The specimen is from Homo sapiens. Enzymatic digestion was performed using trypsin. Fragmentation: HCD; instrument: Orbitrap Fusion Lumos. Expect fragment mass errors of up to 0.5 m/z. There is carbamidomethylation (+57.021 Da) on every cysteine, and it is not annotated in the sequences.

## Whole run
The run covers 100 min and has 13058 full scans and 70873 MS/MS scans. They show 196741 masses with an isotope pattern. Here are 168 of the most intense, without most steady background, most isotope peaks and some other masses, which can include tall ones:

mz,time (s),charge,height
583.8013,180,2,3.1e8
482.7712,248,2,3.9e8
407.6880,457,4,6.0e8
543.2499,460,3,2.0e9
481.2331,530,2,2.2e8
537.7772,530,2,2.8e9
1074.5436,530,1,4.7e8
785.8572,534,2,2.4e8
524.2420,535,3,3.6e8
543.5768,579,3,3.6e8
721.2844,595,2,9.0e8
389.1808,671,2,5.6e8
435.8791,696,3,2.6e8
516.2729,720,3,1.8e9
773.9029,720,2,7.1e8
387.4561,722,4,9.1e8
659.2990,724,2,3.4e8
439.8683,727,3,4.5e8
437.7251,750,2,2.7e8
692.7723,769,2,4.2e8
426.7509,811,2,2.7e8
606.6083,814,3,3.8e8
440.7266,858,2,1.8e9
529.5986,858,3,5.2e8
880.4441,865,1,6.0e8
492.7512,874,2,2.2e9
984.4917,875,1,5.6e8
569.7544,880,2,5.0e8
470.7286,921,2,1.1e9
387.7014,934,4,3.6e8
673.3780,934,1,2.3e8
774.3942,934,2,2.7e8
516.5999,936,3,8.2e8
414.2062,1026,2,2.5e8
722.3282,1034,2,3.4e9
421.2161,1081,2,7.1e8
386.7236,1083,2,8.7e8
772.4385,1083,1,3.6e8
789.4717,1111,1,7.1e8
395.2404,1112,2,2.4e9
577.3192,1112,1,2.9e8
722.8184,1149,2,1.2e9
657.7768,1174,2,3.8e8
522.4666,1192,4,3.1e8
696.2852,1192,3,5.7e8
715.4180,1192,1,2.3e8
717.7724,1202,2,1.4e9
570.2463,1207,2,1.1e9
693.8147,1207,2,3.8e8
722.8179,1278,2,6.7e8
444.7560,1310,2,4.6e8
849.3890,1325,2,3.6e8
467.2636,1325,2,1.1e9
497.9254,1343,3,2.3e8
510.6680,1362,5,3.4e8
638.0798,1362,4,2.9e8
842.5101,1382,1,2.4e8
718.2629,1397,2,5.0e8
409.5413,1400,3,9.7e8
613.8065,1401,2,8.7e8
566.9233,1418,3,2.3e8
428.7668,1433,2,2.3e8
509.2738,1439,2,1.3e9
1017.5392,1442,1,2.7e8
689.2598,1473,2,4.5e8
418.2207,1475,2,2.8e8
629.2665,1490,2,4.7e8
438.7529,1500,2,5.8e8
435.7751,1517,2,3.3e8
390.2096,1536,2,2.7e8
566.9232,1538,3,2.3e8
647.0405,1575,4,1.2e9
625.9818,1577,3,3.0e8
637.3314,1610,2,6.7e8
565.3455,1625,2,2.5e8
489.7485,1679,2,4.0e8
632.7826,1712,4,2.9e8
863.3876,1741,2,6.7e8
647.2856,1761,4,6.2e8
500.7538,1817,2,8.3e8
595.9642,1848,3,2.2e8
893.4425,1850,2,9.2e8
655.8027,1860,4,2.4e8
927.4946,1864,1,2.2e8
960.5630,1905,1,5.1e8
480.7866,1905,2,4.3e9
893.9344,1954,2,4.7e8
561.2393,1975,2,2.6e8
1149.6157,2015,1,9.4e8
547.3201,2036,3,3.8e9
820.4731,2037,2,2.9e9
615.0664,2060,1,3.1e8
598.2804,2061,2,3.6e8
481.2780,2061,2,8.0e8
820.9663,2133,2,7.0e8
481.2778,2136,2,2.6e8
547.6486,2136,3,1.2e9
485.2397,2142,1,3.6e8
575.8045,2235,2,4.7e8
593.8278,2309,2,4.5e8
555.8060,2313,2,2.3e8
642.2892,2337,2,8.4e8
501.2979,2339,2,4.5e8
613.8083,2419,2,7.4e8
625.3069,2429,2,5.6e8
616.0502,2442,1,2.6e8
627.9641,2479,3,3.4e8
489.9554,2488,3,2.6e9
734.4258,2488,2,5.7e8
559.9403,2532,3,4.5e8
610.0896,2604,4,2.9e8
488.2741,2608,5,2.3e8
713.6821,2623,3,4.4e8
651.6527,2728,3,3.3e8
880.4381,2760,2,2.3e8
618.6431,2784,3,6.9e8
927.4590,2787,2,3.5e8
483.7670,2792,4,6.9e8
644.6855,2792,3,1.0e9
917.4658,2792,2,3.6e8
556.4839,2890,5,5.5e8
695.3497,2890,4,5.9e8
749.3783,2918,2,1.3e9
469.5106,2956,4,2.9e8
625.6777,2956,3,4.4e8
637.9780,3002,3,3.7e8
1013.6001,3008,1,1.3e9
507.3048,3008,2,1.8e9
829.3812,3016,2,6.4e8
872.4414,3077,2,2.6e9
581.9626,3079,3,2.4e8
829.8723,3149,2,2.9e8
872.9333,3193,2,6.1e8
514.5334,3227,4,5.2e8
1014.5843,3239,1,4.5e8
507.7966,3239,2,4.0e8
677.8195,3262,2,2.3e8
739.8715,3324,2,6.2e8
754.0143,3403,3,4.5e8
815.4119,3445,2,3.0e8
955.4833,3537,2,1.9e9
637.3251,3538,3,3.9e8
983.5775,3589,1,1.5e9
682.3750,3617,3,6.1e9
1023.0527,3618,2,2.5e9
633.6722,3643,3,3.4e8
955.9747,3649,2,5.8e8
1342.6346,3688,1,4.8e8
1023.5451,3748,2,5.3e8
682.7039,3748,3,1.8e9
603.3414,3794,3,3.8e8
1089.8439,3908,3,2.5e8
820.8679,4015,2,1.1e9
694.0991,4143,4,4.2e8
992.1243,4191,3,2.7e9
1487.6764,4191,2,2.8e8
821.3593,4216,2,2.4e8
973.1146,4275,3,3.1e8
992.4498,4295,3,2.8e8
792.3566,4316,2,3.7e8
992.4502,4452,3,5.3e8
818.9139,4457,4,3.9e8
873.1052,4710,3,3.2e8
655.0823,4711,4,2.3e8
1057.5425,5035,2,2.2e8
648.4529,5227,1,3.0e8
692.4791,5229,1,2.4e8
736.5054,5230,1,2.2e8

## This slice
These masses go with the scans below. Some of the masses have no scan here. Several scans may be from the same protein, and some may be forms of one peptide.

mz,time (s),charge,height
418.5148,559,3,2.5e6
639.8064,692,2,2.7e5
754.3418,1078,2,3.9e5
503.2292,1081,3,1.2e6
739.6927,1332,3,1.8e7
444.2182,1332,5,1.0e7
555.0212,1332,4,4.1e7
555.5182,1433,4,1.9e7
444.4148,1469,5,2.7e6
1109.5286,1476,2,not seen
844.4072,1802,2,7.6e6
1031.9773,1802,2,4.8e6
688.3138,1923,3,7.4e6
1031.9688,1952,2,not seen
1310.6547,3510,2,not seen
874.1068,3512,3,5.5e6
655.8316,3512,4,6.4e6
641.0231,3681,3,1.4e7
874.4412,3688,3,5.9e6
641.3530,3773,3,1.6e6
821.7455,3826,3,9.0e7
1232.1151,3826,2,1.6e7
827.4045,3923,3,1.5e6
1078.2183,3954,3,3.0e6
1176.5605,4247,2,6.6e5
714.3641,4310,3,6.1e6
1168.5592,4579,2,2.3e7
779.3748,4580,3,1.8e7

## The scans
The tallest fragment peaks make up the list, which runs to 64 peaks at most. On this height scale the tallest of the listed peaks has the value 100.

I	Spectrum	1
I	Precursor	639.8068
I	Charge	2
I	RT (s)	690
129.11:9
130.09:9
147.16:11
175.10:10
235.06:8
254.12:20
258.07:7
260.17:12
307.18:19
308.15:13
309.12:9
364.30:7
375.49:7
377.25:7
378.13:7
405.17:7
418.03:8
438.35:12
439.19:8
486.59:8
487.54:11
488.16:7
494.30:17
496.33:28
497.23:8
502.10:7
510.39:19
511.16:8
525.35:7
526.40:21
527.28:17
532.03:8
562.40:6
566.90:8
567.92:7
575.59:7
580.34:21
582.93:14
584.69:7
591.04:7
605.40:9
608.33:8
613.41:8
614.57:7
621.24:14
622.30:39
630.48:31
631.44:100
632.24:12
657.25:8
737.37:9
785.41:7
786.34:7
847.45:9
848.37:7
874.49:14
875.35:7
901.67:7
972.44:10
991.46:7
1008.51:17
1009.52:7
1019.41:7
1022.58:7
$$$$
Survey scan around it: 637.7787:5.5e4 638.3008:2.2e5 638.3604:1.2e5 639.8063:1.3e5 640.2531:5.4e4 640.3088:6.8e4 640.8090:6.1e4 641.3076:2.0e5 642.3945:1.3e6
Assignment: CPFHDQPHLK
Reliability: 99%
Assignments: y1 = 147.16; y2 = 260.17; y4 = 494.30; y5 = 622.30; y6 = 737.37; y7 = 874.49; b2 = 258.07; b3 = 405.17; b5 = 657.25; b6 = 785.41; b8 = 1019.41; b8^2+ = 510.39; b9^2+ = 566.90; y1-18 = 129.11; a3 = 377.25; a8 = 991.46; prec-18^2+ = 630.48; y7 M+1 = 875.35

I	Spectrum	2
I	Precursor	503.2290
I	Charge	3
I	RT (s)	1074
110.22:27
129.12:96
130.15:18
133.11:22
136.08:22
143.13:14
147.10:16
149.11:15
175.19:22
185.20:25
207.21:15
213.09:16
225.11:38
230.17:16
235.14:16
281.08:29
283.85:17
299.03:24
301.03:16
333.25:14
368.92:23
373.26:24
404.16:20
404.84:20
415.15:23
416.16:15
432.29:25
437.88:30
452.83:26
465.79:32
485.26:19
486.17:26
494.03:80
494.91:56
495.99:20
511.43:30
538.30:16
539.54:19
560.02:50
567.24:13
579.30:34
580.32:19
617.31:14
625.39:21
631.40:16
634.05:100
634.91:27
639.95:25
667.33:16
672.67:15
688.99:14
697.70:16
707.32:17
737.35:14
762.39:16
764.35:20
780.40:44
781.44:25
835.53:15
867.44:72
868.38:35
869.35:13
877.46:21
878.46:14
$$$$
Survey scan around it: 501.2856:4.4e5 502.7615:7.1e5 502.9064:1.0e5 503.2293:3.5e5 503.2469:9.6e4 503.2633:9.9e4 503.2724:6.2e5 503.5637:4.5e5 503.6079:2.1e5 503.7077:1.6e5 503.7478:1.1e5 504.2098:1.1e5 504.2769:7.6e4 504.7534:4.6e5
Relative to scan 1, this peptide measures about 229.07 Da heavier. The peaks in common include scan 1's y1, y4 and y6. Moved by the same mass: scan 1's b3 to 634.05 (b5 here).
Assignment: DNCPFHDQPHLK
Reliability: 99%
Assignments: y1 = 147.10; y4 = 494.03; y6 = 737.35; y7^2+ = 437.88; y8^2+ = 511.43; y9^2+ = 560.02; y10^2+ = 639.95; b2 = 230.17; b5 = 634.05; y1-18 = 129.12; b2-17 = 213.09; immonium H = 110.22; b5 M+1 = 634.91

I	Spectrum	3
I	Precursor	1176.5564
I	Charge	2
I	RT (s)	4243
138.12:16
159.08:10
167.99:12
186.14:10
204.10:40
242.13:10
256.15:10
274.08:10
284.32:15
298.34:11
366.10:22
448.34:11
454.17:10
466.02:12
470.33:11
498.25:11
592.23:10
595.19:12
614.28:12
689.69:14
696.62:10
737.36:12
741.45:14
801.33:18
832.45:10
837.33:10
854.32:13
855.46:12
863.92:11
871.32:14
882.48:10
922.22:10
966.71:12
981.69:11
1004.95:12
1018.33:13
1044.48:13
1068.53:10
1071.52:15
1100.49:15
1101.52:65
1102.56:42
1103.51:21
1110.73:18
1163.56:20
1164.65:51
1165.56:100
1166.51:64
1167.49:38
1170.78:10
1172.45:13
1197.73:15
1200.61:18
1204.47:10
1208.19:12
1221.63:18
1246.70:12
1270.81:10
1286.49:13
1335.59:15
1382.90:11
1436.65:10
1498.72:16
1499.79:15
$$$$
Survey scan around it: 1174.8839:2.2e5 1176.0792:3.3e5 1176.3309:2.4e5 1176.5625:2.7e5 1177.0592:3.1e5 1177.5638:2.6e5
Assignment: AFCSFQIYAVPWQ[Deamidated]GTM[Oxidation]TLSK
Reliability: 90%
Assignments: y4 = 448.34; y8 = 882.48; y9 = 1068.53; y10 = 1165.56; y12 = 1335.59; y13 = 1498.72; b4 = 466.02; b6 = 741.45; b7 = 854.32; y11-18 = 1246.70; b7-17 = 837.33; b9-17 = 1071.52; y5 or b5-18 = 595.19; immonium W = 159.08; y10 M+1 = 1166.51; y13 M+1 = 1499.79

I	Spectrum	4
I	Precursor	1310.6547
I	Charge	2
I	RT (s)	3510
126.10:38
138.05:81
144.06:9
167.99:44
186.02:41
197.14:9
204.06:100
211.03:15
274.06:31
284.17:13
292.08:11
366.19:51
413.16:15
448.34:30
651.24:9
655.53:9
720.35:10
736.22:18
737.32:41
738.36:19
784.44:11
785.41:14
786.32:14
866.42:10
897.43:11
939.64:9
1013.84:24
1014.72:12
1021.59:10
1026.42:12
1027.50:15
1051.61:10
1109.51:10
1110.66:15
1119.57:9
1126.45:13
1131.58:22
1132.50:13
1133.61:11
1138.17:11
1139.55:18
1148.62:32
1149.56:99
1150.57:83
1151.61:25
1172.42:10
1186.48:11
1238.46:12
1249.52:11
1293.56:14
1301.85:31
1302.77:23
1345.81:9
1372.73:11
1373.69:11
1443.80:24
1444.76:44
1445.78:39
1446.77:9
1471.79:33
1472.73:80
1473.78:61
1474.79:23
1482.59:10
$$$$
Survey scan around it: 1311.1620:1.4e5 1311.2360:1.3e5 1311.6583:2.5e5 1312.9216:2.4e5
Assignment: RKAFCSFQIYAVPWQ[Deamidated]GTMTLSK
Reliability: 55%
Could also be: RKAFCSFQ[Deamidated]IYAVPWQGTMTLSK 30%; none of these 15%
These differ only in where the modification sits.
Assignments for the leading candidate: y4 = 448.34; y7 = 737.32; y8 = 866.42; y10 = 1149.56; b7 = 897.43; b11 = 1372.73; b12 = 1471.79; b17^2+ = 1021.59; y7-17 = 720.35; y10-18 = 1131.58; a9 = 1110.66; a12 = 1443.80; prec-18^2+ = 1301.85; y7 M+1 = 738.36; y10-18 M+1 = 1132.50; y10 M+1 = 1150.57; b11 M+1 = 1373.69

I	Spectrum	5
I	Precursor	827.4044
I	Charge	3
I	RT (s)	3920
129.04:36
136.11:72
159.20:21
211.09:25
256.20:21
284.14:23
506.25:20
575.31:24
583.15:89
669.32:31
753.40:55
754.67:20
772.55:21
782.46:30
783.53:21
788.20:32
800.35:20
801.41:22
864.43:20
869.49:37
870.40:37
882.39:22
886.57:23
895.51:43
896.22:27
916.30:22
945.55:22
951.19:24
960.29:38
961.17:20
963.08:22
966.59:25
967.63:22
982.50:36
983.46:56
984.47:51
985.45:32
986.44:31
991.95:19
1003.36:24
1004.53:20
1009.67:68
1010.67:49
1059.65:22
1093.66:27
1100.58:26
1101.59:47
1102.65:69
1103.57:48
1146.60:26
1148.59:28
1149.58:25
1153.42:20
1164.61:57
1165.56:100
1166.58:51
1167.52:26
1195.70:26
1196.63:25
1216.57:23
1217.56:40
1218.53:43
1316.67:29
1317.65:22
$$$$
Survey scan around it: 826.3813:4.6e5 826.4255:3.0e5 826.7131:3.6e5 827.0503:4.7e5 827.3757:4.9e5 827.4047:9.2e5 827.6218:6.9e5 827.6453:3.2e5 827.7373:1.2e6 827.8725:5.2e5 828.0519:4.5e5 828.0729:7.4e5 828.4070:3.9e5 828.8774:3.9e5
Assignment: KAFCSFQ[Deamidated]IYAVPWQGTM[Oxidation]TLSK
Reliability: 60%
Could also be: KAFCSFQIYAVPWQ[Deamidated]GTM[Oxidation]TLSK 20%; none of these 20%
These differ only in where the modification sits.
Assignments for the leading candidate: y7 = 753.40; y10 = 1164.61; y10^2+ = 583.15; b7 = 870.40; b8 = 983.46; b10 = 1217.56; b11 = 1316.67; b13^2+ = 800.35; y1-18 = 129.04; b14^2+ or y8-17 = 864.43; b9 or y10-18 = 1146.60; immonium Y = 136.11; immonium W = 159.20; b11 M+1 = 1317.65

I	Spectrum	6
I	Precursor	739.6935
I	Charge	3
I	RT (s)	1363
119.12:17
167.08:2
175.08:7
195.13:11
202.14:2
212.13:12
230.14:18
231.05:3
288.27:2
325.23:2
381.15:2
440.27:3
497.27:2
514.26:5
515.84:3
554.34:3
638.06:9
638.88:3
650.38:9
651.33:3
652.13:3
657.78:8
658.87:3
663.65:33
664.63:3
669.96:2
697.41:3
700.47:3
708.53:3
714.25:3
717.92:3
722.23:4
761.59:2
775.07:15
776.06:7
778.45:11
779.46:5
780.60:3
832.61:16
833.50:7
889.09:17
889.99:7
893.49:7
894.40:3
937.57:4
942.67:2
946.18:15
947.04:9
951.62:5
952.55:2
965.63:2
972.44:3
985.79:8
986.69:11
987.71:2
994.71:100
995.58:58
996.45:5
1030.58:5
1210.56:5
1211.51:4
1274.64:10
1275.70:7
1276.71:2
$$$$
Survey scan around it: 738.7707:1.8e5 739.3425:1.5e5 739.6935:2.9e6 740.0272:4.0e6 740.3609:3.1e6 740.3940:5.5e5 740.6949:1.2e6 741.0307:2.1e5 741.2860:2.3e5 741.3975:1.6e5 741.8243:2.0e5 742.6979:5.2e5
Assignment: TQPNLDNCPFHDQPHLKR
Reliability: 99%
Assignments: y1 = 175.08; y5 = 650.38; y6 = 778.45; y7 = 893.49; y8 = 1030.58; y8^2+ = 515.84; y10 = 1274.64; y10^2+ = 638.06; y11^2+ = 717.92; y12^2+ = 775.07; y13^2+ = 832.61; y14^2+ = 889.09; y15^2+ = 946.18; y16^2+ = 994.71; y16^3+ = 663.65; b2 = 230.14; b5 = 554.34; b2-18 = 212.13; a2 = 202.14; y16-18^2+ or y16-17^2+ = 985.79; y6 M+1 = 779.46; y7 M+1 = 894.40; y10 M+1 = 1275.70

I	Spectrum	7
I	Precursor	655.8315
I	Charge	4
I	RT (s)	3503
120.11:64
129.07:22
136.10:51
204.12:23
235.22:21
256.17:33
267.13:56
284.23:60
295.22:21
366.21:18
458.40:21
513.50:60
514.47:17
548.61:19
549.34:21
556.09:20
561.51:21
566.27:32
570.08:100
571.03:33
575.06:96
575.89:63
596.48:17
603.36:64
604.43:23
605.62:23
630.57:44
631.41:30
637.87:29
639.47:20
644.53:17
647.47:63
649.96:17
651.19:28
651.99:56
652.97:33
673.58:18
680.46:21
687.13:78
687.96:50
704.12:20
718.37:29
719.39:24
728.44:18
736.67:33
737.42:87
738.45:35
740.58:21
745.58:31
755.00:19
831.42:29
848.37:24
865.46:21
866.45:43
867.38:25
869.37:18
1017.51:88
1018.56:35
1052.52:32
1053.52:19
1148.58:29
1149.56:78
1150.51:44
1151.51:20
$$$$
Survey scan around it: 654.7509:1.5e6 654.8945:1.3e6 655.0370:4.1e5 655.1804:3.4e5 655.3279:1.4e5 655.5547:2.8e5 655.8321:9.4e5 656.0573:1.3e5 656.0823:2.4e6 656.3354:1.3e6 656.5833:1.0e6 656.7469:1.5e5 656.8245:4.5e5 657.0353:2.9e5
Assignment: RKAFCSFQIYAVPWQ[Deamidated]GTMTLSK
Reliability: 65%
Could also be: RKAFCSFQ[Deamidated]IYAVPWQGTMTLSK 15%; none of these 20%
These differ only in where the modification sits.
Assignments for the leading candidate: y6 = 680.46; y7 = 737.42; y8 = 866.45; y9 = 1052.52; y10 = 1149.56; b8^2+ = 513.50; b9^2+ = 570.08; b11^2+ = 687.13; b11^3+ = 458.40; b12^2+ = 736.67; y8-18 = 848.37; a1 or y1-18 = 129.07; immonium F = 120.11; immonium Y = 136.10; y7 M+1 = 738.45; y8 M+1 = 867.38; y9 M+1 = 1053.52; y10 M+1 = 1150.51

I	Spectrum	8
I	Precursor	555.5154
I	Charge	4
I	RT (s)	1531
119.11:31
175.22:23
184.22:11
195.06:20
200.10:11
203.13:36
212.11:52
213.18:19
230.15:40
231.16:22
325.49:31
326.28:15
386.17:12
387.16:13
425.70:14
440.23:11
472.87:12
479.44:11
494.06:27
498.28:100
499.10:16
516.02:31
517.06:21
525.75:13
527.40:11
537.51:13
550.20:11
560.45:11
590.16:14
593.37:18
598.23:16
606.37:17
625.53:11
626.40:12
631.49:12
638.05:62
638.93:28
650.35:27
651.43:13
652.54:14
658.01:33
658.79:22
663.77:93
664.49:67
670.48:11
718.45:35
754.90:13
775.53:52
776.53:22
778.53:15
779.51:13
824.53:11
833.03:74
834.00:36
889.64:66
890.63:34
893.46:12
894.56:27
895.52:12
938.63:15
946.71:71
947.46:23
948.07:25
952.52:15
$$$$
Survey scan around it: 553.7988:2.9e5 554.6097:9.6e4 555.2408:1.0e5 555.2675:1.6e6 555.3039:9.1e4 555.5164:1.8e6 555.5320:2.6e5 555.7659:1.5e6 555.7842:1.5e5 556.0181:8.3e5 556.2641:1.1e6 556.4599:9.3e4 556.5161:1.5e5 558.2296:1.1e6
Assignment: TQPNLDNCPFHDQ[Deamidated]PHLKR selected as M+1
Reliability: 35%
Could also be: TQPNLDN[Deamidated]CPFHDQPHLKR selected as M+1 20%; TQPN[Deamidated]LDNCPFHDQ[Deamidated]PHLKR 20%; TQPNLDN[Deamidated]CPFHDQ[Deamidated]PHLKR 5%; none of these 20%
Assignments for the leading candidate: y1 = 175.22; y5 = 650.35; y7 = 894.56; y9^2+ = 590.16; y11^2+ = 718.45; y11^3+ = 479.44; y12^2+ = 775.53; y13^2+ = 833.03; y14^2+ = 889.64; y15^2+ = 946.71; y16^3+ = 663.77; b2 = 230.15; y5 M+1 = 651.43; y7 M+1 = 895.52

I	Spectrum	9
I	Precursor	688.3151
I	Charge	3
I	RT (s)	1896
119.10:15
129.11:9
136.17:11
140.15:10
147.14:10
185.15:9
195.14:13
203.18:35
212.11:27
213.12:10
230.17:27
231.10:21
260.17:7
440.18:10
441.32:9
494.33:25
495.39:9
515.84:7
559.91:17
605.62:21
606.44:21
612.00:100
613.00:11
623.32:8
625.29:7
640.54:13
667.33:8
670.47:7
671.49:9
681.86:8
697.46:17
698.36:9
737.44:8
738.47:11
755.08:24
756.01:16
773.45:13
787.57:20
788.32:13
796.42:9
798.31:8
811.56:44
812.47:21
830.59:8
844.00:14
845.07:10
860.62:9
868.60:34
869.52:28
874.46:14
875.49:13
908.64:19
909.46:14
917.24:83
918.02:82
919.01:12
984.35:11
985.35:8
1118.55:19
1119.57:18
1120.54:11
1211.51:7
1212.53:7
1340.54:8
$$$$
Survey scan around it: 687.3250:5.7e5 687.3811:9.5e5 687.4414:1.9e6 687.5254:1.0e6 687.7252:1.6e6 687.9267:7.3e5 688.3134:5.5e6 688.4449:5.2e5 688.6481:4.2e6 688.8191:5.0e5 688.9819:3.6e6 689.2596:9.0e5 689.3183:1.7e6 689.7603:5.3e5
Compared with scan 6, this peptide measures about 154.14 Da lighter. Shared peaks include scan 6's b2. Shifted by that mass, divided by the ion's charge: scan 6's y11^2+ to 640.54 (y10^2+ here), y13^2+ to 755.08 (y12^2+ here), y14^2+ to 811.56 (y13^2+ here), y16^2+ to 917.24 (y15^2+ here), y16^3+ to 612.00 (y15^3+ here).
Assignment: TQPN[Deamidated]LDNCPFHDQ[Deamidated]PHLK
Reliability: 50%
Could also be: TQPNLDN[Deamidated]CPFHDQ[Deamidated]PHLK 25%; TQ[Deamidated]PNLDNCPFHDQ[Deamidated]PHLK 10%; TQPN[Deamidated]LDN[Deamidated]CPFHDQPHLK 5%
These differ only in where the modification sits.
Assignments for the leading candidate: y1 = 147.14; y2 = 260.17; y4 = 494.33; y5 = 623.32; y6 = 738.47; y10^2+ = 640.54; y11^2+ = 697.46; y12^2+ = 755.08; y13^2+ = 811.56; y14^2+ = 868.60; y15^2+ = 917.24; y15^3+ = 612.00; b2 = 230.17; b6 = 670.47; y1-18 = 129.11; y15-18^2+ = 908.64; b2-18 = 212.11; y4 M+1 = 495.39

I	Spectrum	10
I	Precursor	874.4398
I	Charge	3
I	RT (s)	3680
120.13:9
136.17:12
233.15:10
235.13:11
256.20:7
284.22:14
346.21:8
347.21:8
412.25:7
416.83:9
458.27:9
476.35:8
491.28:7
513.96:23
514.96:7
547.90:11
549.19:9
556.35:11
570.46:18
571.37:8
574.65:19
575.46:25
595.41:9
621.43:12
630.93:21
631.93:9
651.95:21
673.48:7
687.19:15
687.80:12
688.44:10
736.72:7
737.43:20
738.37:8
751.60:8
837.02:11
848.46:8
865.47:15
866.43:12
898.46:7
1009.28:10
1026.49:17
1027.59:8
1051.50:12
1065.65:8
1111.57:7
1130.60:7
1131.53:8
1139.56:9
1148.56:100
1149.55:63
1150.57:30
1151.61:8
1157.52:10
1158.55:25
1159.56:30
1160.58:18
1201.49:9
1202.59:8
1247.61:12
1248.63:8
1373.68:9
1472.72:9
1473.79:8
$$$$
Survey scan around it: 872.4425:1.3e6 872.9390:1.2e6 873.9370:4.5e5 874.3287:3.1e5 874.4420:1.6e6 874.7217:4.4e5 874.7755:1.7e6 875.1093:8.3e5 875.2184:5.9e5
Assignment: RKAFCSFQ[Deamidated]IYAVPWQGTMTLSK selected as M+1
Reliability: 90%
Assignments: y3 = 347.21; y7 = 737.43; y8 = 865.47; y9 = 1051.50; y10 = 1148.56; y11 = 1247.61; b8 = 1026.49; b8^2+ = 513.96; b9 = 1139.56; b9^2+ = 570.46; b10^2+ = 651.95; b11 = 1373.68; b11^2+ = 687.19; b12 = 1472.72; b12^2+ = 736.72; y8-17 = 848.46; y10-18 = 1130.60; y10-17 = 1131.53; y20-18^2+ = 1159.56; a9 = 1111.57; immonium F = 120.13; immonium Y = 136.17; y7 M+1 = 738.37; b8 M+1 = 1027.59; y10 M+1 = 1149.55; y11 M+1 = 1248.63; b12 M+1 = 1473.79

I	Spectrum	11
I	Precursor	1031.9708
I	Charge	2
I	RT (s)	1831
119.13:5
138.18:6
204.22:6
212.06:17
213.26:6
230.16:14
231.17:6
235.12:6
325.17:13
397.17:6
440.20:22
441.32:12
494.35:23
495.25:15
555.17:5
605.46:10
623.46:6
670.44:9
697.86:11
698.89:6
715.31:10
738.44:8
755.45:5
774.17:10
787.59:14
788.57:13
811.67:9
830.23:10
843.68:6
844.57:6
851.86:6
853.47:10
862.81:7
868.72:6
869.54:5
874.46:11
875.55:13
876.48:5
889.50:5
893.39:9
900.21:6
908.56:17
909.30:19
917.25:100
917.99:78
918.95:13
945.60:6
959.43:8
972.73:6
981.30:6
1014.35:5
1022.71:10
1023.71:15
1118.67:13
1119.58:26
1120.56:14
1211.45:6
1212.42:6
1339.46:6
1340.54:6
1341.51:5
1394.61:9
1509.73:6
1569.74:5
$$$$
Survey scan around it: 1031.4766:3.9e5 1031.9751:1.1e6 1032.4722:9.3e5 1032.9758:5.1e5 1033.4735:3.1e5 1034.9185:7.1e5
Relative to scan 6, the neutral mass is about 154.13 Da lighter. Shared peaks include that scan's b2. Moved by the same mass, divided by the ion's charge: scan 6's y12^2+ to 697.86 (y11^2+ here), y13^2+ to 755.45 (y12^2+ here), y16^2+ to 917.25 (y15^2+ here).
Assignment: TQPNLDN[Deamidated]CPFHDQ[Deamidated]PHLK
Reliability: 90%
Assignments: y4 = 494.35; y5 = 623.46; y6 = 738.44; y7 = 875.55; y8 = 1022.71; y9 = 1119.58; y11 = 1394.61; y11^2+ = 697.86; y12 = 1509.73; y12^2+ = 755.45; y15^2+ = 917.25; b2 = 230.16; b4 = 441.32; b13 = 1569.74; y5-18 = 605.46; y15-18^2+ = 908.56; b2-18 = 212.06; y7 M+1 = 876.48; y9 M+1 = 1120.56

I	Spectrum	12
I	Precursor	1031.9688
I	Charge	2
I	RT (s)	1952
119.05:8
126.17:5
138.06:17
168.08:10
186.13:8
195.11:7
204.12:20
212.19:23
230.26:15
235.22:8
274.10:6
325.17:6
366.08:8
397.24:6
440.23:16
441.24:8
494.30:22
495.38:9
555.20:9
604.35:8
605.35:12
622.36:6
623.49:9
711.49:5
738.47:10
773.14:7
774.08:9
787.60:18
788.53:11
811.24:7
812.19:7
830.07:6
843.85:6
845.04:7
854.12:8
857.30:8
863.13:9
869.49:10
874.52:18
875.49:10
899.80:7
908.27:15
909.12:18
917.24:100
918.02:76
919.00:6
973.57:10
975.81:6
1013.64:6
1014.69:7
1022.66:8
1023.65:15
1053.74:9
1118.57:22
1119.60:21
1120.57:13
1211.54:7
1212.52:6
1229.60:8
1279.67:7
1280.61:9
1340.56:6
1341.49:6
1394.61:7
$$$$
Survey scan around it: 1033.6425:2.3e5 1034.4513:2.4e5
The same precursor as scan 11, but 2 min later. The peaks in common include scan 11's b2, y4, y5, y6, y8, y11 and y15^2+.
Assignment: TQPNLDN[Deamidated]CPFHDQ[Deamidated]PHLK
Reliability: 80%
Could also be: TQPN[Deamidated]LDNCPFHDQ[Deamidated]PHLK 10%
These differ only in where the modification sits.
Assignments for the leading candidate: y3 = 397.24; y4 = 494.30; y5 = 623.49; y6 = 738.47; y8 = 1022.66; y10 = 1279.67; y11 = 1394.61; y15^2+ = 917.24; b2 = 230.26; y5-18 = 605.35; b2-18 = 212.19; y4 M+1 = 495.38

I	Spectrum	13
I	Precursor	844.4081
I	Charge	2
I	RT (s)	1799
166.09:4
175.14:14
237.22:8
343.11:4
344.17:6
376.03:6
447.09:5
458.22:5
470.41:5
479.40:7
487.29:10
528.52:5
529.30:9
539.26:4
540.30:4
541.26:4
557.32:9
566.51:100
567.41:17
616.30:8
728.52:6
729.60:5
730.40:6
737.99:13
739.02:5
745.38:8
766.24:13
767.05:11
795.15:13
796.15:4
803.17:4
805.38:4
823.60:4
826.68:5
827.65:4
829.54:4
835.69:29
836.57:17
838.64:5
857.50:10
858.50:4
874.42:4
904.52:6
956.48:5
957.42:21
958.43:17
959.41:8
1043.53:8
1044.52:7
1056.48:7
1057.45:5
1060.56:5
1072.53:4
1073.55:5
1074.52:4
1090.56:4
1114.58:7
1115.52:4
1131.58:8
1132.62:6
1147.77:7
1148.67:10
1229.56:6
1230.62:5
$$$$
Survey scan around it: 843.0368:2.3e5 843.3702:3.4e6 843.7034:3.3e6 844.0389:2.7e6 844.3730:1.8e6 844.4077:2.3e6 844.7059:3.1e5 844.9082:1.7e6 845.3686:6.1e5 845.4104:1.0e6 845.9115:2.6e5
Assignment: VGGPMDASVEEEGVRR
Reliability: 99%
Assignments: y1 = 175.14; y4 = 487.29; y5 = 616.30; y6 = 745.38; y7 = 874.42; y9 = 1060.56; y10 = 1131.58; y10^2+ = 566.51; y13^2+ = 737.99; y14^2+ = 766.24; y15^2+ = 795.15; b6 = 557.32; b11 = 1072.53; y7-17 = 857.50; y8-17 = 956.48; y9-17 = 1043.53; y10-17 = 1114.58; y11-17 = 1229.56; b6-18 = 539.26; a6 = 529.30; prec-18^2+ = 835.69; y7-17 M+1 = 858.50; y10-17 M+1 = 1115.52; y10 M+1 = 1132.62

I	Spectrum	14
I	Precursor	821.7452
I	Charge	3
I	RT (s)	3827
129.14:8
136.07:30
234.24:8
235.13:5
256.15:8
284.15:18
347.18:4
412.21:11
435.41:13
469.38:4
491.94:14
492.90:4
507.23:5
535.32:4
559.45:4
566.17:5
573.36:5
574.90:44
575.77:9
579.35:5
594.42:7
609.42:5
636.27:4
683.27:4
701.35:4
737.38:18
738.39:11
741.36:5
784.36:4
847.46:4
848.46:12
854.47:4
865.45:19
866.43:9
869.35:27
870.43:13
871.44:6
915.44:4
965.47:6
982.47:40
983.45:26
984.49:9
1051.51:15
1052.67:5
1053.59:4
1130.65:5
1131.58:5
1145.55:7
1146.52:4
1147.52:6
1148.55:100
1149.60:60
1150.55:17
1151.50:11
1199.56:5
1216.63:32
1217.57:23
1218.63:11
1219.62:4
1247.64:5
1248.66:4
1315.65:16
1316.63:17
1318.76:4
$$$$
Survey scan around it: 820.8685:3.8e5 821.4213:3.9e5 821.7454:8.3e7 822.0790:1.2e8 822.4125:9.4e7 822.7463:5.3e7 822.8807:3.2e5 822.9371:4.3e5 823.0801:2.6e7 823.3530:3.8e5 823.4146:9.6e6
Assignment: KAFCSFQIYAVPWQGTMTLSK
Reliability: 99%
Assignments: y2 = 234.24; y5 = 579.35; y7 = 737.38; y8 = 865.45; y9 = 1051.51; y10 = 1148.55; y10^2+ = 574.90; y11 = 1247.64; y12 = 1318.76; b4 = 507.23; b7 = 869.35; b7^2+ = 435.41; b8 = 982.47; b8^2+ = 491.94; b9 = 1145.55; b9^2+ = 573.36; b10 = 1216.63; b11 = 1315.65; y1-18 = 129.14; y8-18 = 847.46; y8-17 = 848.46; y10-18 = 1130.65; b8-17 = 965.47; b10-17 = 1199.56; immonium Y = 136.07; y7 M+1 = 738.39; y8 M+1 = 866.43; b7 M+1 = 870.43; b8 M+1 = 983.45; y9 M+1 = 1052.67; b9 M+1 = 1146.52; y10 M+1 = 1149.60; b10 M+1 = 1217.57; y11 M+1 = 1248.66

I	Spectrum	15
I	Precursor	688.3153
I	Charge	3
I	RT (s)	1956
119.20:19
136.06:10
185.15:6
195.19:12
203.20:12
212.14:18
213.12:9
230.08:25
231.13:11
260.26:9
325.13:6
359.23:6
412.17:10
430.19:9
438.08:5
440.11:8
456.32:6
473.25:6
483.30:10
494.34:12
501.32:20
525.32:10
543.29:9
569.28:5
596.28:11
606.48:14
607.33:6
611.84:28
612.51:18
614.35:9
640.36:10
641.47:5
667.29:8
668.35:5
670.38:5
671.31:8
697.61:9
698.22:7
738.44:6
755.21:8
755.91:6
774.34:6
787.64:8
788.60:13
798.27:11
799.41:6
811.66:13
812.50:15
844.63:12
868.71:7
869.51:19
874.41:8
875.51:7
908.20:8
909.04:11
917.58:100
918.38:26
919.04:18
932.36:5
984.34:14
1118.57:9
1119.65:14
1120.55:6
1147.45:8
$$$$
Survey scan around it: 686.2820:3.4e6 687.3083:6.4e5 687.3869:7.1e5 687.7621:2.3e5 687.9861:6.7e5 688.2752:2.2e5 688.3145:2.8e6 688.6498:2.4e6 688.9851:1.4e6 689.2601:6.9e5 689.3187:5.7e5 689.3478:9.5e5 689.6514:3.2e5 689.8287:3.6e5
Assignment: TQPNLDN[Deamidated]CPFHDQ[Deamidated]PHLK
Reliability: 45%
Could also be: TQPN[Deamidated]LDNCPFHDQ[Deamidated]PHLK 45%
These differ only in where the modification sits.
Assignments for the leading candidate: y2 = 260.26; y4 = 494.34; y6 = 738.44; y9 = 1119.65; y10^2+ = 640.36; y11^2+ = 698.22; y12^2+ = 755.21; y15^2+ = 917.58; b2 = 230.08; b2-18 = 212.14; y9 M+1 = 1120.55

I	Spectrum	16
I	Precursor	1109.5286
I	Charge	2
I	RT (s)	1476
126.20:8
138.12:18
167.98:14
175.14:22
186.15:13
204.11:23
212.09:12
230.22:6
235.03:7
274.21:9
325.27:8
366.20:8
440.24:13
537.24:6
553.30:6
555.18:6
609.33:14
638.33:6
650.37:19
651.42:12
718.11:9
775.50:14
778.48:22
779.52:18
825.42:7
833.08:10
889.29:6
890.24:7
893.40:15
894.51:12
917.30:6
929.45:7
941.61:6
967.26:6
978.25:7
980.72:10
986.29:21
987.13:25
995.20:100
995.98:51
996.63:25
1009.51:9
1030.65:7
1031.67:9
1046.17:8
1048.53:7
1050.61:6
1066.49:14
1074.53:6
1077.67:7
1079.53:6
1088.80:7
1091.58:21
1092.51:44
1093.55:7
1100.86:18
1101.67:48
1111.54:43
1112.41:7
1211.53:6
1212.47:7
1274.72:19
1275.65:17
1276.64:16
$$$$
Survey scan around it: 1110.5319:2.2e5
Compared with scan 6, this peptide measures about 0.98 Da heavier. Shared peaks include that scan's b2, y1, y5, y10^2+, y12^2+, y13^2+ and y16^2+.
Assignment: TQPNLDNCPFHDQ[Deamidated]PHLKR
Reliability: 75%
Could also be: TQPNLDN[Deamidated]CPFHDQPHLKR 15%
These differ only in where the modification sits.
Assignments for the leading candidate: y1 = 175.14; y4 = 553.30; y5 = 650.37; y8 = 1031.67; y10^2+ = 638.33; y12^2+ = 775.50; y13^2+ = 833.08; y16^2+ = 995.20; b2 = 230.22; b2-18 = 212.09; b5-17 = 537.24; prec-18^2+ = 1100.86

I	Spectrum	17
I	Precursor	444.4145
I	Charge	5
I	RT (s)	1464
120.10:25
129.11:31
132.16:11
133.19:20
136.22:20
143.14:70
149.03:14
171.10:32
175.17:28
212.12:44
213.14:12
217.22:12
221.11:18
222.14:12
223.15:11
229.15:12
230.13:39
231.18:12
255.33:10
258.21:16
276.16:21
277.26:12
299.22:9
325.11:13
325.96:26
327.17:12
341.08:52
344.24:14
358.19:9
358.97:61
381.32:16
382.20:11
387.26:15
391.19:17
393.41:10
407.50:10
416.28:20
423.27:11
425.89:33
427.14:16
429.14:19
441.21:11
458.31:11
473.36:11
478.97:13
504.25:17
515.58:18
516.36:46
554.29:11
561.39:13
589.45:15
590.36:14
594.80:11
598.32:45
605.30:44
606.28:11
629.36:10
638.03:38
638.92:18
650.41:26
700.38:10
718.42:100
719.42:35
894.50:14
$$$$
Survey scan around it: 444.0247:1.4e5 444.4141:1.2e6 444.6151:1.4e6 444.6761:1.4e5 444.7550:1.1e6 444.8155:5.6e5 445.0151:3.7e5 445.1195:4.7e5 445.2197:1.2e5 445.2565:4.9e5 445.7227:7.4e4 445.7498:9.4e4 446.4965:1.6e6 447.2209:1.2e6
Compared with scan 6, this peptide measures about 0.98 Da heavier. Shared peaks include scan 6's b2, b5, y1, y5 and y11^2+.
Assignment: TQPNLDNCPFHDQ[Deamidated]PHLKR
Reliability: 95%
Assignments: y1 = 175.17; y3 = 416.28; y5 = 650.41; y5^2+ = 325.96; y7 = 894.50; y8^2+ = 516.36; y10^3+ = 425.89; y11^2+ = 718.42; b2 = 230.13; b4 = 441.21; b5 = 554.29; b2-18 = 212.12; b4-18 = 423.27; a3 = 299.22; immonium F = 120.10

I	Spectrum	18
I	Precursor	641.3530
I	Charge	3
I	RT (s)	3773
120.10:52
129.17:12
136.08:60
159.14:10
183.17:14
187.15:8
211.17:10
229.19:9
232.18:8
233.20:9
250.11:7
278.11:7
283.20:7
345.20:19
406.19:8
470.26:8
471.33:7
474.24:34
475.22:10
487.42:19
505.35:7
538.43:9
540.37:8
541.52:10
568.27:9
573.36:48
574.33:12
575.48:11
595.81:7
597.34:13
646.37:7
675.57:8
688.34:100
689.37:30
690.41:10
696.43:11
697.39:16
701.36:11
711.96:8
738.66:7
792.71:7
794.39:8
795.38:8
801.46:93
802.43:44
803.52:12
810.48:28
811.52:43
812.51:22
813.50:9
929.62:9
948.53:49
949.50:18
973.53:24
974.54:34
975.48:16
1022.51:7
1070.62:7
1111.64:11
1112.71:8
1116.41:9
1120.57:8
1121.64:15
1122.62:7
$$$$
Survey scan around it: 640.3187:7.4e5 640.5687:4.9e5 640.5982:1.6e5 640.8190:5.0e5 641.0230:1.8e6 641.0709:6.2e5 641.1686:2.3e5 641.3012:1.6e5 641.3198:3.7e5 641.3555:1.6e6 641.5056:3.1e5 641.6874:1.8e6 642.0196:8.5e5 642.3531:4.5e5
Assignment: KQ[Deamidated]IVAGVNYFLDVELGR
Reliability: 50%
Could also be: KQIVAGVN[Deamidated]YFLDVELGR 35%
These differ only in where the modification sits.
Assignments for the leading candidate: y2 = 232.18; y3 = 345.20; y4 = 474.24; y5 = 573.36; y6 = 688.34; y7 = 801.46; y8 = 948.53; y9 = 1111.64; b4 = 470.26; b7 = 697.39; b8 = 811.52; b8^2+ = 406.19; b9 = 974.54; b10 = 1121.64; b12^2+ = 675.57; immonium F = 120.10; immonium Y = 136.08; y4 M+1 = 475.22; y5 M+1 = 574.33; y6 M+1 = 689.37; y7 M+1 = 802.43; b8 M+1 = 812.51; y8 M+1 = 949.50; b9 M+1 = 975.48; y9 M+1 = 1112.71; b10 M+1 = 1122.62

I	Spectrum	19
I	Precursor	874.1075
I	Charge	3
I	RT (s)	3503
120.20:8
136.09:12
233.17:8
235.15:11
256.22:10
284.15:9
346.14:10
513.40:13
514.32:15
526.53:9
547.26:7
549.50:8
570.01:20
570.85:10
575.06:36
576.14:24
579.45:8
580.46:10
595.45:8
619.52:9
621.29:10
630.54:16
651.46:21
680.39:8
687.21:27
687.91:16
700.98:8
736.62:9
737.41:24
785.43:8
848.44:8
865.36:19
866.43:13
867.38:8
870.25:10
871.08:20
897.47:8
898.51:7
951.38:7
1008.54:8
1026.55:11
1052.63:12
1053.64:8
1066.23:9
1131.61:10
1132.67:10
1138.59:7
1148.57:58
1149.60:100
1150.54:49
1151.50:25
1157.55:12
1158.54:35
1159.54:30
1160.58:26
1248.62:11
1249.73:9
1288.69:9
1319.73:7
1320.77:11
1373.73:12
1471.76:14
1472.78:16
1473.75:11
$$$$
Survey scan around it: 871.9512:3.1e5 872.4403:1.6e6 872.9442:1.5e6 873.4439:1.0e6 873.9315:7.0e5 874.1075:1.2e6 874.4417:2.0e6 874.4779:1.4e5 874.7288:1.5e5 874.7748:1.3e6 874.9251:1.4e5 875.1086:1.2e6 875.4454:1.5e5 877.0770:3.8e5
Compared with scan 14, this peptide measures about 157.09 Da heavier. Shared peaks include scan 14's y5, y7 and y10^2+. Moved by the same mass, divided by the ion's charge: that scan's b8^2+ to 570.01 (b9^2+ here).
Assignment: RKAFCSFQIYAVPWQ[Deamidated]GTMTLSK
Reliability: 90%
Assignments: y5 = 579.45; y6 = 680.39; y7 = 737.41; y8 = 866.43; y9 = 1052.63; y10 = 1149.60; y10^2+ = 575.06; y11 = 1248.62; y12 = 1319.73; b7 = 897.47; b8^2+ = 513.40; b9 = 1138.59; b9^2+ = 570.01; b11^2+ = 687.21; b12 = 1471.76; b12^2+ = 736.62; y8-18 = 848.44; y10-18 = 1131.61; b8-17 = 1008.54; b10^2+ or y12-18^2+ = 651.46; immonium F = 120.20; immonium Y = 136.09; y8 M+1 = 867.38; y9 M+1 = 1053.64; y10 M+1 = 1150.54; y11 M+1 = 1249.73

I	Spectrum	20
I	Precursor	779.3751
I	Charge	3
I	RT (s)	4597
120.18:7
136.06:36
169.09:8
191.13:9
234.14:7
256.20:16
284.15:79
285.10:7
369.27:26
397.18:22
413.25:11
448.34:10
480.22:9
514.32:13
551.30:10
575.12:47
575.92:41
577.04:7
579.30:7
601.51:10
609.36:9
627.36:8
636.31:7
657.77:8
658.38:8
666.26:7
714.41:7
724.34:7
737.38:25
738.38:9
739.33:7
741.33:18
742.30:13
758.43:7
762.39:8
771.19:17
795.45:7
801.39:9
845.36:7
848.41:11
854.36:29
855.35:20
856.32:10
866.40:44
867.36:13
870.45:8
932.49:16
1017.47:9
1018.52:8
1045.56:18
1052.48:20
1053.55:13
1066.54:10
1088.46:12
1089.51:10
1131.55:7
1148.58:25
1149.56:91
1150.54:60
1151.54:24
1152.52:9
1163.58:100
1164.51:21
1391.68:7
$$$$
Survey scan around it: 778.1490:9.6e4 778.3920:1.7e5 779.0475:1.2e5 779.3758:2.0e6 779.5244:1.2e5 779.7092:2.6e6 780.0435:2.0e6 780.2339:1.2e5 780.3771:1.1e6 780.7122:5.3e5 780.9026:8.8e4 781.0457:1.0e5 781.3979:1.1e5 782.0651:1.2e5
Relative to scan 3, this peptide measures about 15.99 Da lighter. Shared peaks include that scan's b6, b7 and y4. Moved by the same mass: that scan's y8 to 866.40, y9 to 1052.48, y10 to 1149.56.
Assignment: AFCSFQIYAVPWQ[Deamidated]GTMTLSK
Reliability: 98%
Assignments: y2 = 234.14; y4 = 448.34; y5 = 579.30; y7 = 737.38; y7^2+ = 369.27; y8 = 866.40; y9 = 1052.48; y10 = 1149.56; y10^2+ = 575.12; b6 = 741.33; b7 = 854.36; b8 = 1017.47; b9 = 1088.46; y8-18 = 848.41; y10-18 = 1131.55; b6-17 = 724.34; b15-18^2+ = 870.45; a2 = 191.13; immonium F = 120.18; immonium Y = 136.06; y7 M+1 = 738.38; b7 M+1 = 855.35; y8 M+1 = 867.36; y9 M+1 = 1053.55; b9 M+1 = 1089.51; y10 M+1 = 1150.54

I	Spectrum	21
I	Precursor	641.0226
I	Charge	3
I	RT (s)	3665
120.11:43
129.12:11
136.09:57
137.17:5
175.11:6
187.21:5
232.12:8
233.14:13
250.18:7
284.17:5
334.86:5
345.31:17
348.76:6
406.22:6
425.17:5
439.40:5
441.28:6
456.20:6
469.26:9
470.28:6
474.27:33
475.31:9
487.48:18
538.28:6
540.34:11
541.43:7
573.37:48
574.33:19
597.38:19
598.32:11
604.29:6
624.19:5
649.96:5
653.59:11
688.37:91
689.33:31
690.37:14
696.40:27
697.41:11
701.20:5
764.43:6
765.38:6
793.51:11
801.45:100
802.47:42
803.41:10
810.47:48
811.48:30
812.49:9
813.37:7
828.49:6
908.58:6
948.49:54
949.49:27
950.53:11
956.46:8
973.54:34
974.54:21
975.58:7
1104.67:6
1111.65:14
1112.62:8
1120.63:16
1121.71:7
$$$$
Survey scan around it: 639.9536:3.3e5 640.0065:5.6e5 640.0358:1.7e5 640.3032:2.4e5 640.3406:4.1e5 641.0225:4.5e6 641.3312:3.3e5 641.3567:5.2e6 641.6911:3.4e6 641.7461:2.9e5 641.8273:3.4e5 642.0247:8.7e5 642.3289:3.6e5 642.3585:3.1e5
Assignment: KQIVAGVNYFLDVELGR
Reliability: 99%
Assignments: y1 = 175.11; y2 = 232.12; y3 = 345.31; y4 = 474.27; y5 = 573.37; y6 = 688.37; y7 = 801.45; y8 = 948.49; y9 = 1111.65; b2^2+ = 129.12; b4 = 469.26; b5 = 540.34; b6 = 597.38; b7 = 696.40; b7^2+ = 348.76; b8 = 810.47; b9 = 973.54; b9^2+ = 487.48; b10 = 1120.63; y4-18 = 456.20; y10-18^2+ = 604.29; a4 = 441.28; immonium F = 120.11; immonium Y = 136.09; y4 M+1 = 475.31; y5 M+1 = 574.33; y6 M+1 = 689.33; b7 M+1 = 697.41; y7 M+1 = 802.47; b8 M+1 = 811.48; y8 M+1 = 949.49; b9 M+1 = 974.54; y9 M+1 = 1112.62; b10 M+1 = 1121.71

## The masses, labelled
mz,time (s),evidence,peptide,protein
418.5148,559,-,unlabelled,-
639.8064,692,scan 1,CPFHDQPHLK,CST3
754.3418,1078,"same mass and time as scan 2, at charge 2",DNCPFHDQPHLK,CST3
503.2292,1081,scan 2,DNCPFHDQPHLK,CST3
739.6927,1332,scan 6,TQPNLDNCPFHDQPHLKR,CST3
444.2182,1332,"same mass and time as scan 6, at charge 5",TQPNLDNCPFHDQPHLKR,CST3
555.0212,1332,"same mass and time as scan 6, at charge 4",TQPNLDNCPFHDQPHLKR,CST3
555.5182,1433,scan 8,TQPNLDNCPFHDQ[Deamidated]PHLKR selected as M+1 (only a guess),"CST3, if the peptide is right"
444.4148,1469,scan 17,TQPNLDNCPFHDQ[Deamidated]PHLKR,CST3
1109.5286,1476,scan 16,TQPNLDNCPFHDQ[Deamidated]PHLKR (site uncertain),CST3
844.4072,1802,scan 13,VGGPMDASVEEEGVRR,CST3
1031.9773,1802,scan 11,TQPNLDN[Deamidated]CPFHDQ[Deamidated]PHLK,CST3
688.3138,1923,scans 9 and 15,TQPN[Deamidated]LDNCPFHDQ[Deamidated]PHLK (site uncertain),CST3
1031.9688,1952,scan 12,TQPNLDN[Deamidated]CPFHDQ[Deamidated]PHLK (site uncertain),CST3
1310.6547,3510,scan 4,RKAFCSFQIYAVPWQ[Deamidated]GTMTLSK (site uncertain),CST3
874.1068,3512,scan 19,RKAFCSFQIYAVPWQ[Deamidated]GTMTLSK,CST3
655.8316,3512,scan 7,RKAFCSFQIYAVPWQ[Deamidated]GTMTLSK (site uncertain),CST3
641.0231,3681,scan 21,KQIVAGVNYFLDVELGR,CST3
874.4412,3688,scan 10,RKAFCSFQ[Deamidated]IYAVPWQGTMTLSK selected as M+1,CST3
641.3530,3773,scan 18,KQ[Deamidated]IVAGVNYFLDVELGR (site uncertain),CST3
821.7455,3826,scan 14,KAFCSFQIYAVPWQGTMTLSK,CST3
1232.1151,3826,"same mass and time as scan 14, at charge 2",KAFCSFQIYAVPWQGTMTLSK,CST3
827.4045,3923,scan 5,KAFCSFQ[Deamidated]IYAVPWQGTM[Oxidation]TLSK (uncertain),"CST3, if the peptide is right"
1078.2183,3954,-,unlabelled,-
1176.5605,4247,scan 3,AFCSFQIYAVPWQ[Deamidated]GTM[Oxidation]TLSK,CST3
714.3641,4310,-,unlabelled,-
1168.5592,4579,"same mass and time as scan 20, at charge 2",AFCSFQIYAVPWQ[Deamidated]GTMTLSK,CST3
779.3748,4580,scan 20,AFCSFQIYAVPWQ[Deamidated]GTMTLSK,CST3

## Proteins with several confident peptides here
- Scans 1, 2, 3, 4, 6, 7, 9, 10, 11, 12, 13, 14, 15, 16, 17, 18, 19, 20 and 21: 9 peptides of Cystatin-C (CST3, P01034). These scans cover residues 36-51, 80-96 and 102-140 of its 146 residues. Scans 5 and 8 may belong here too.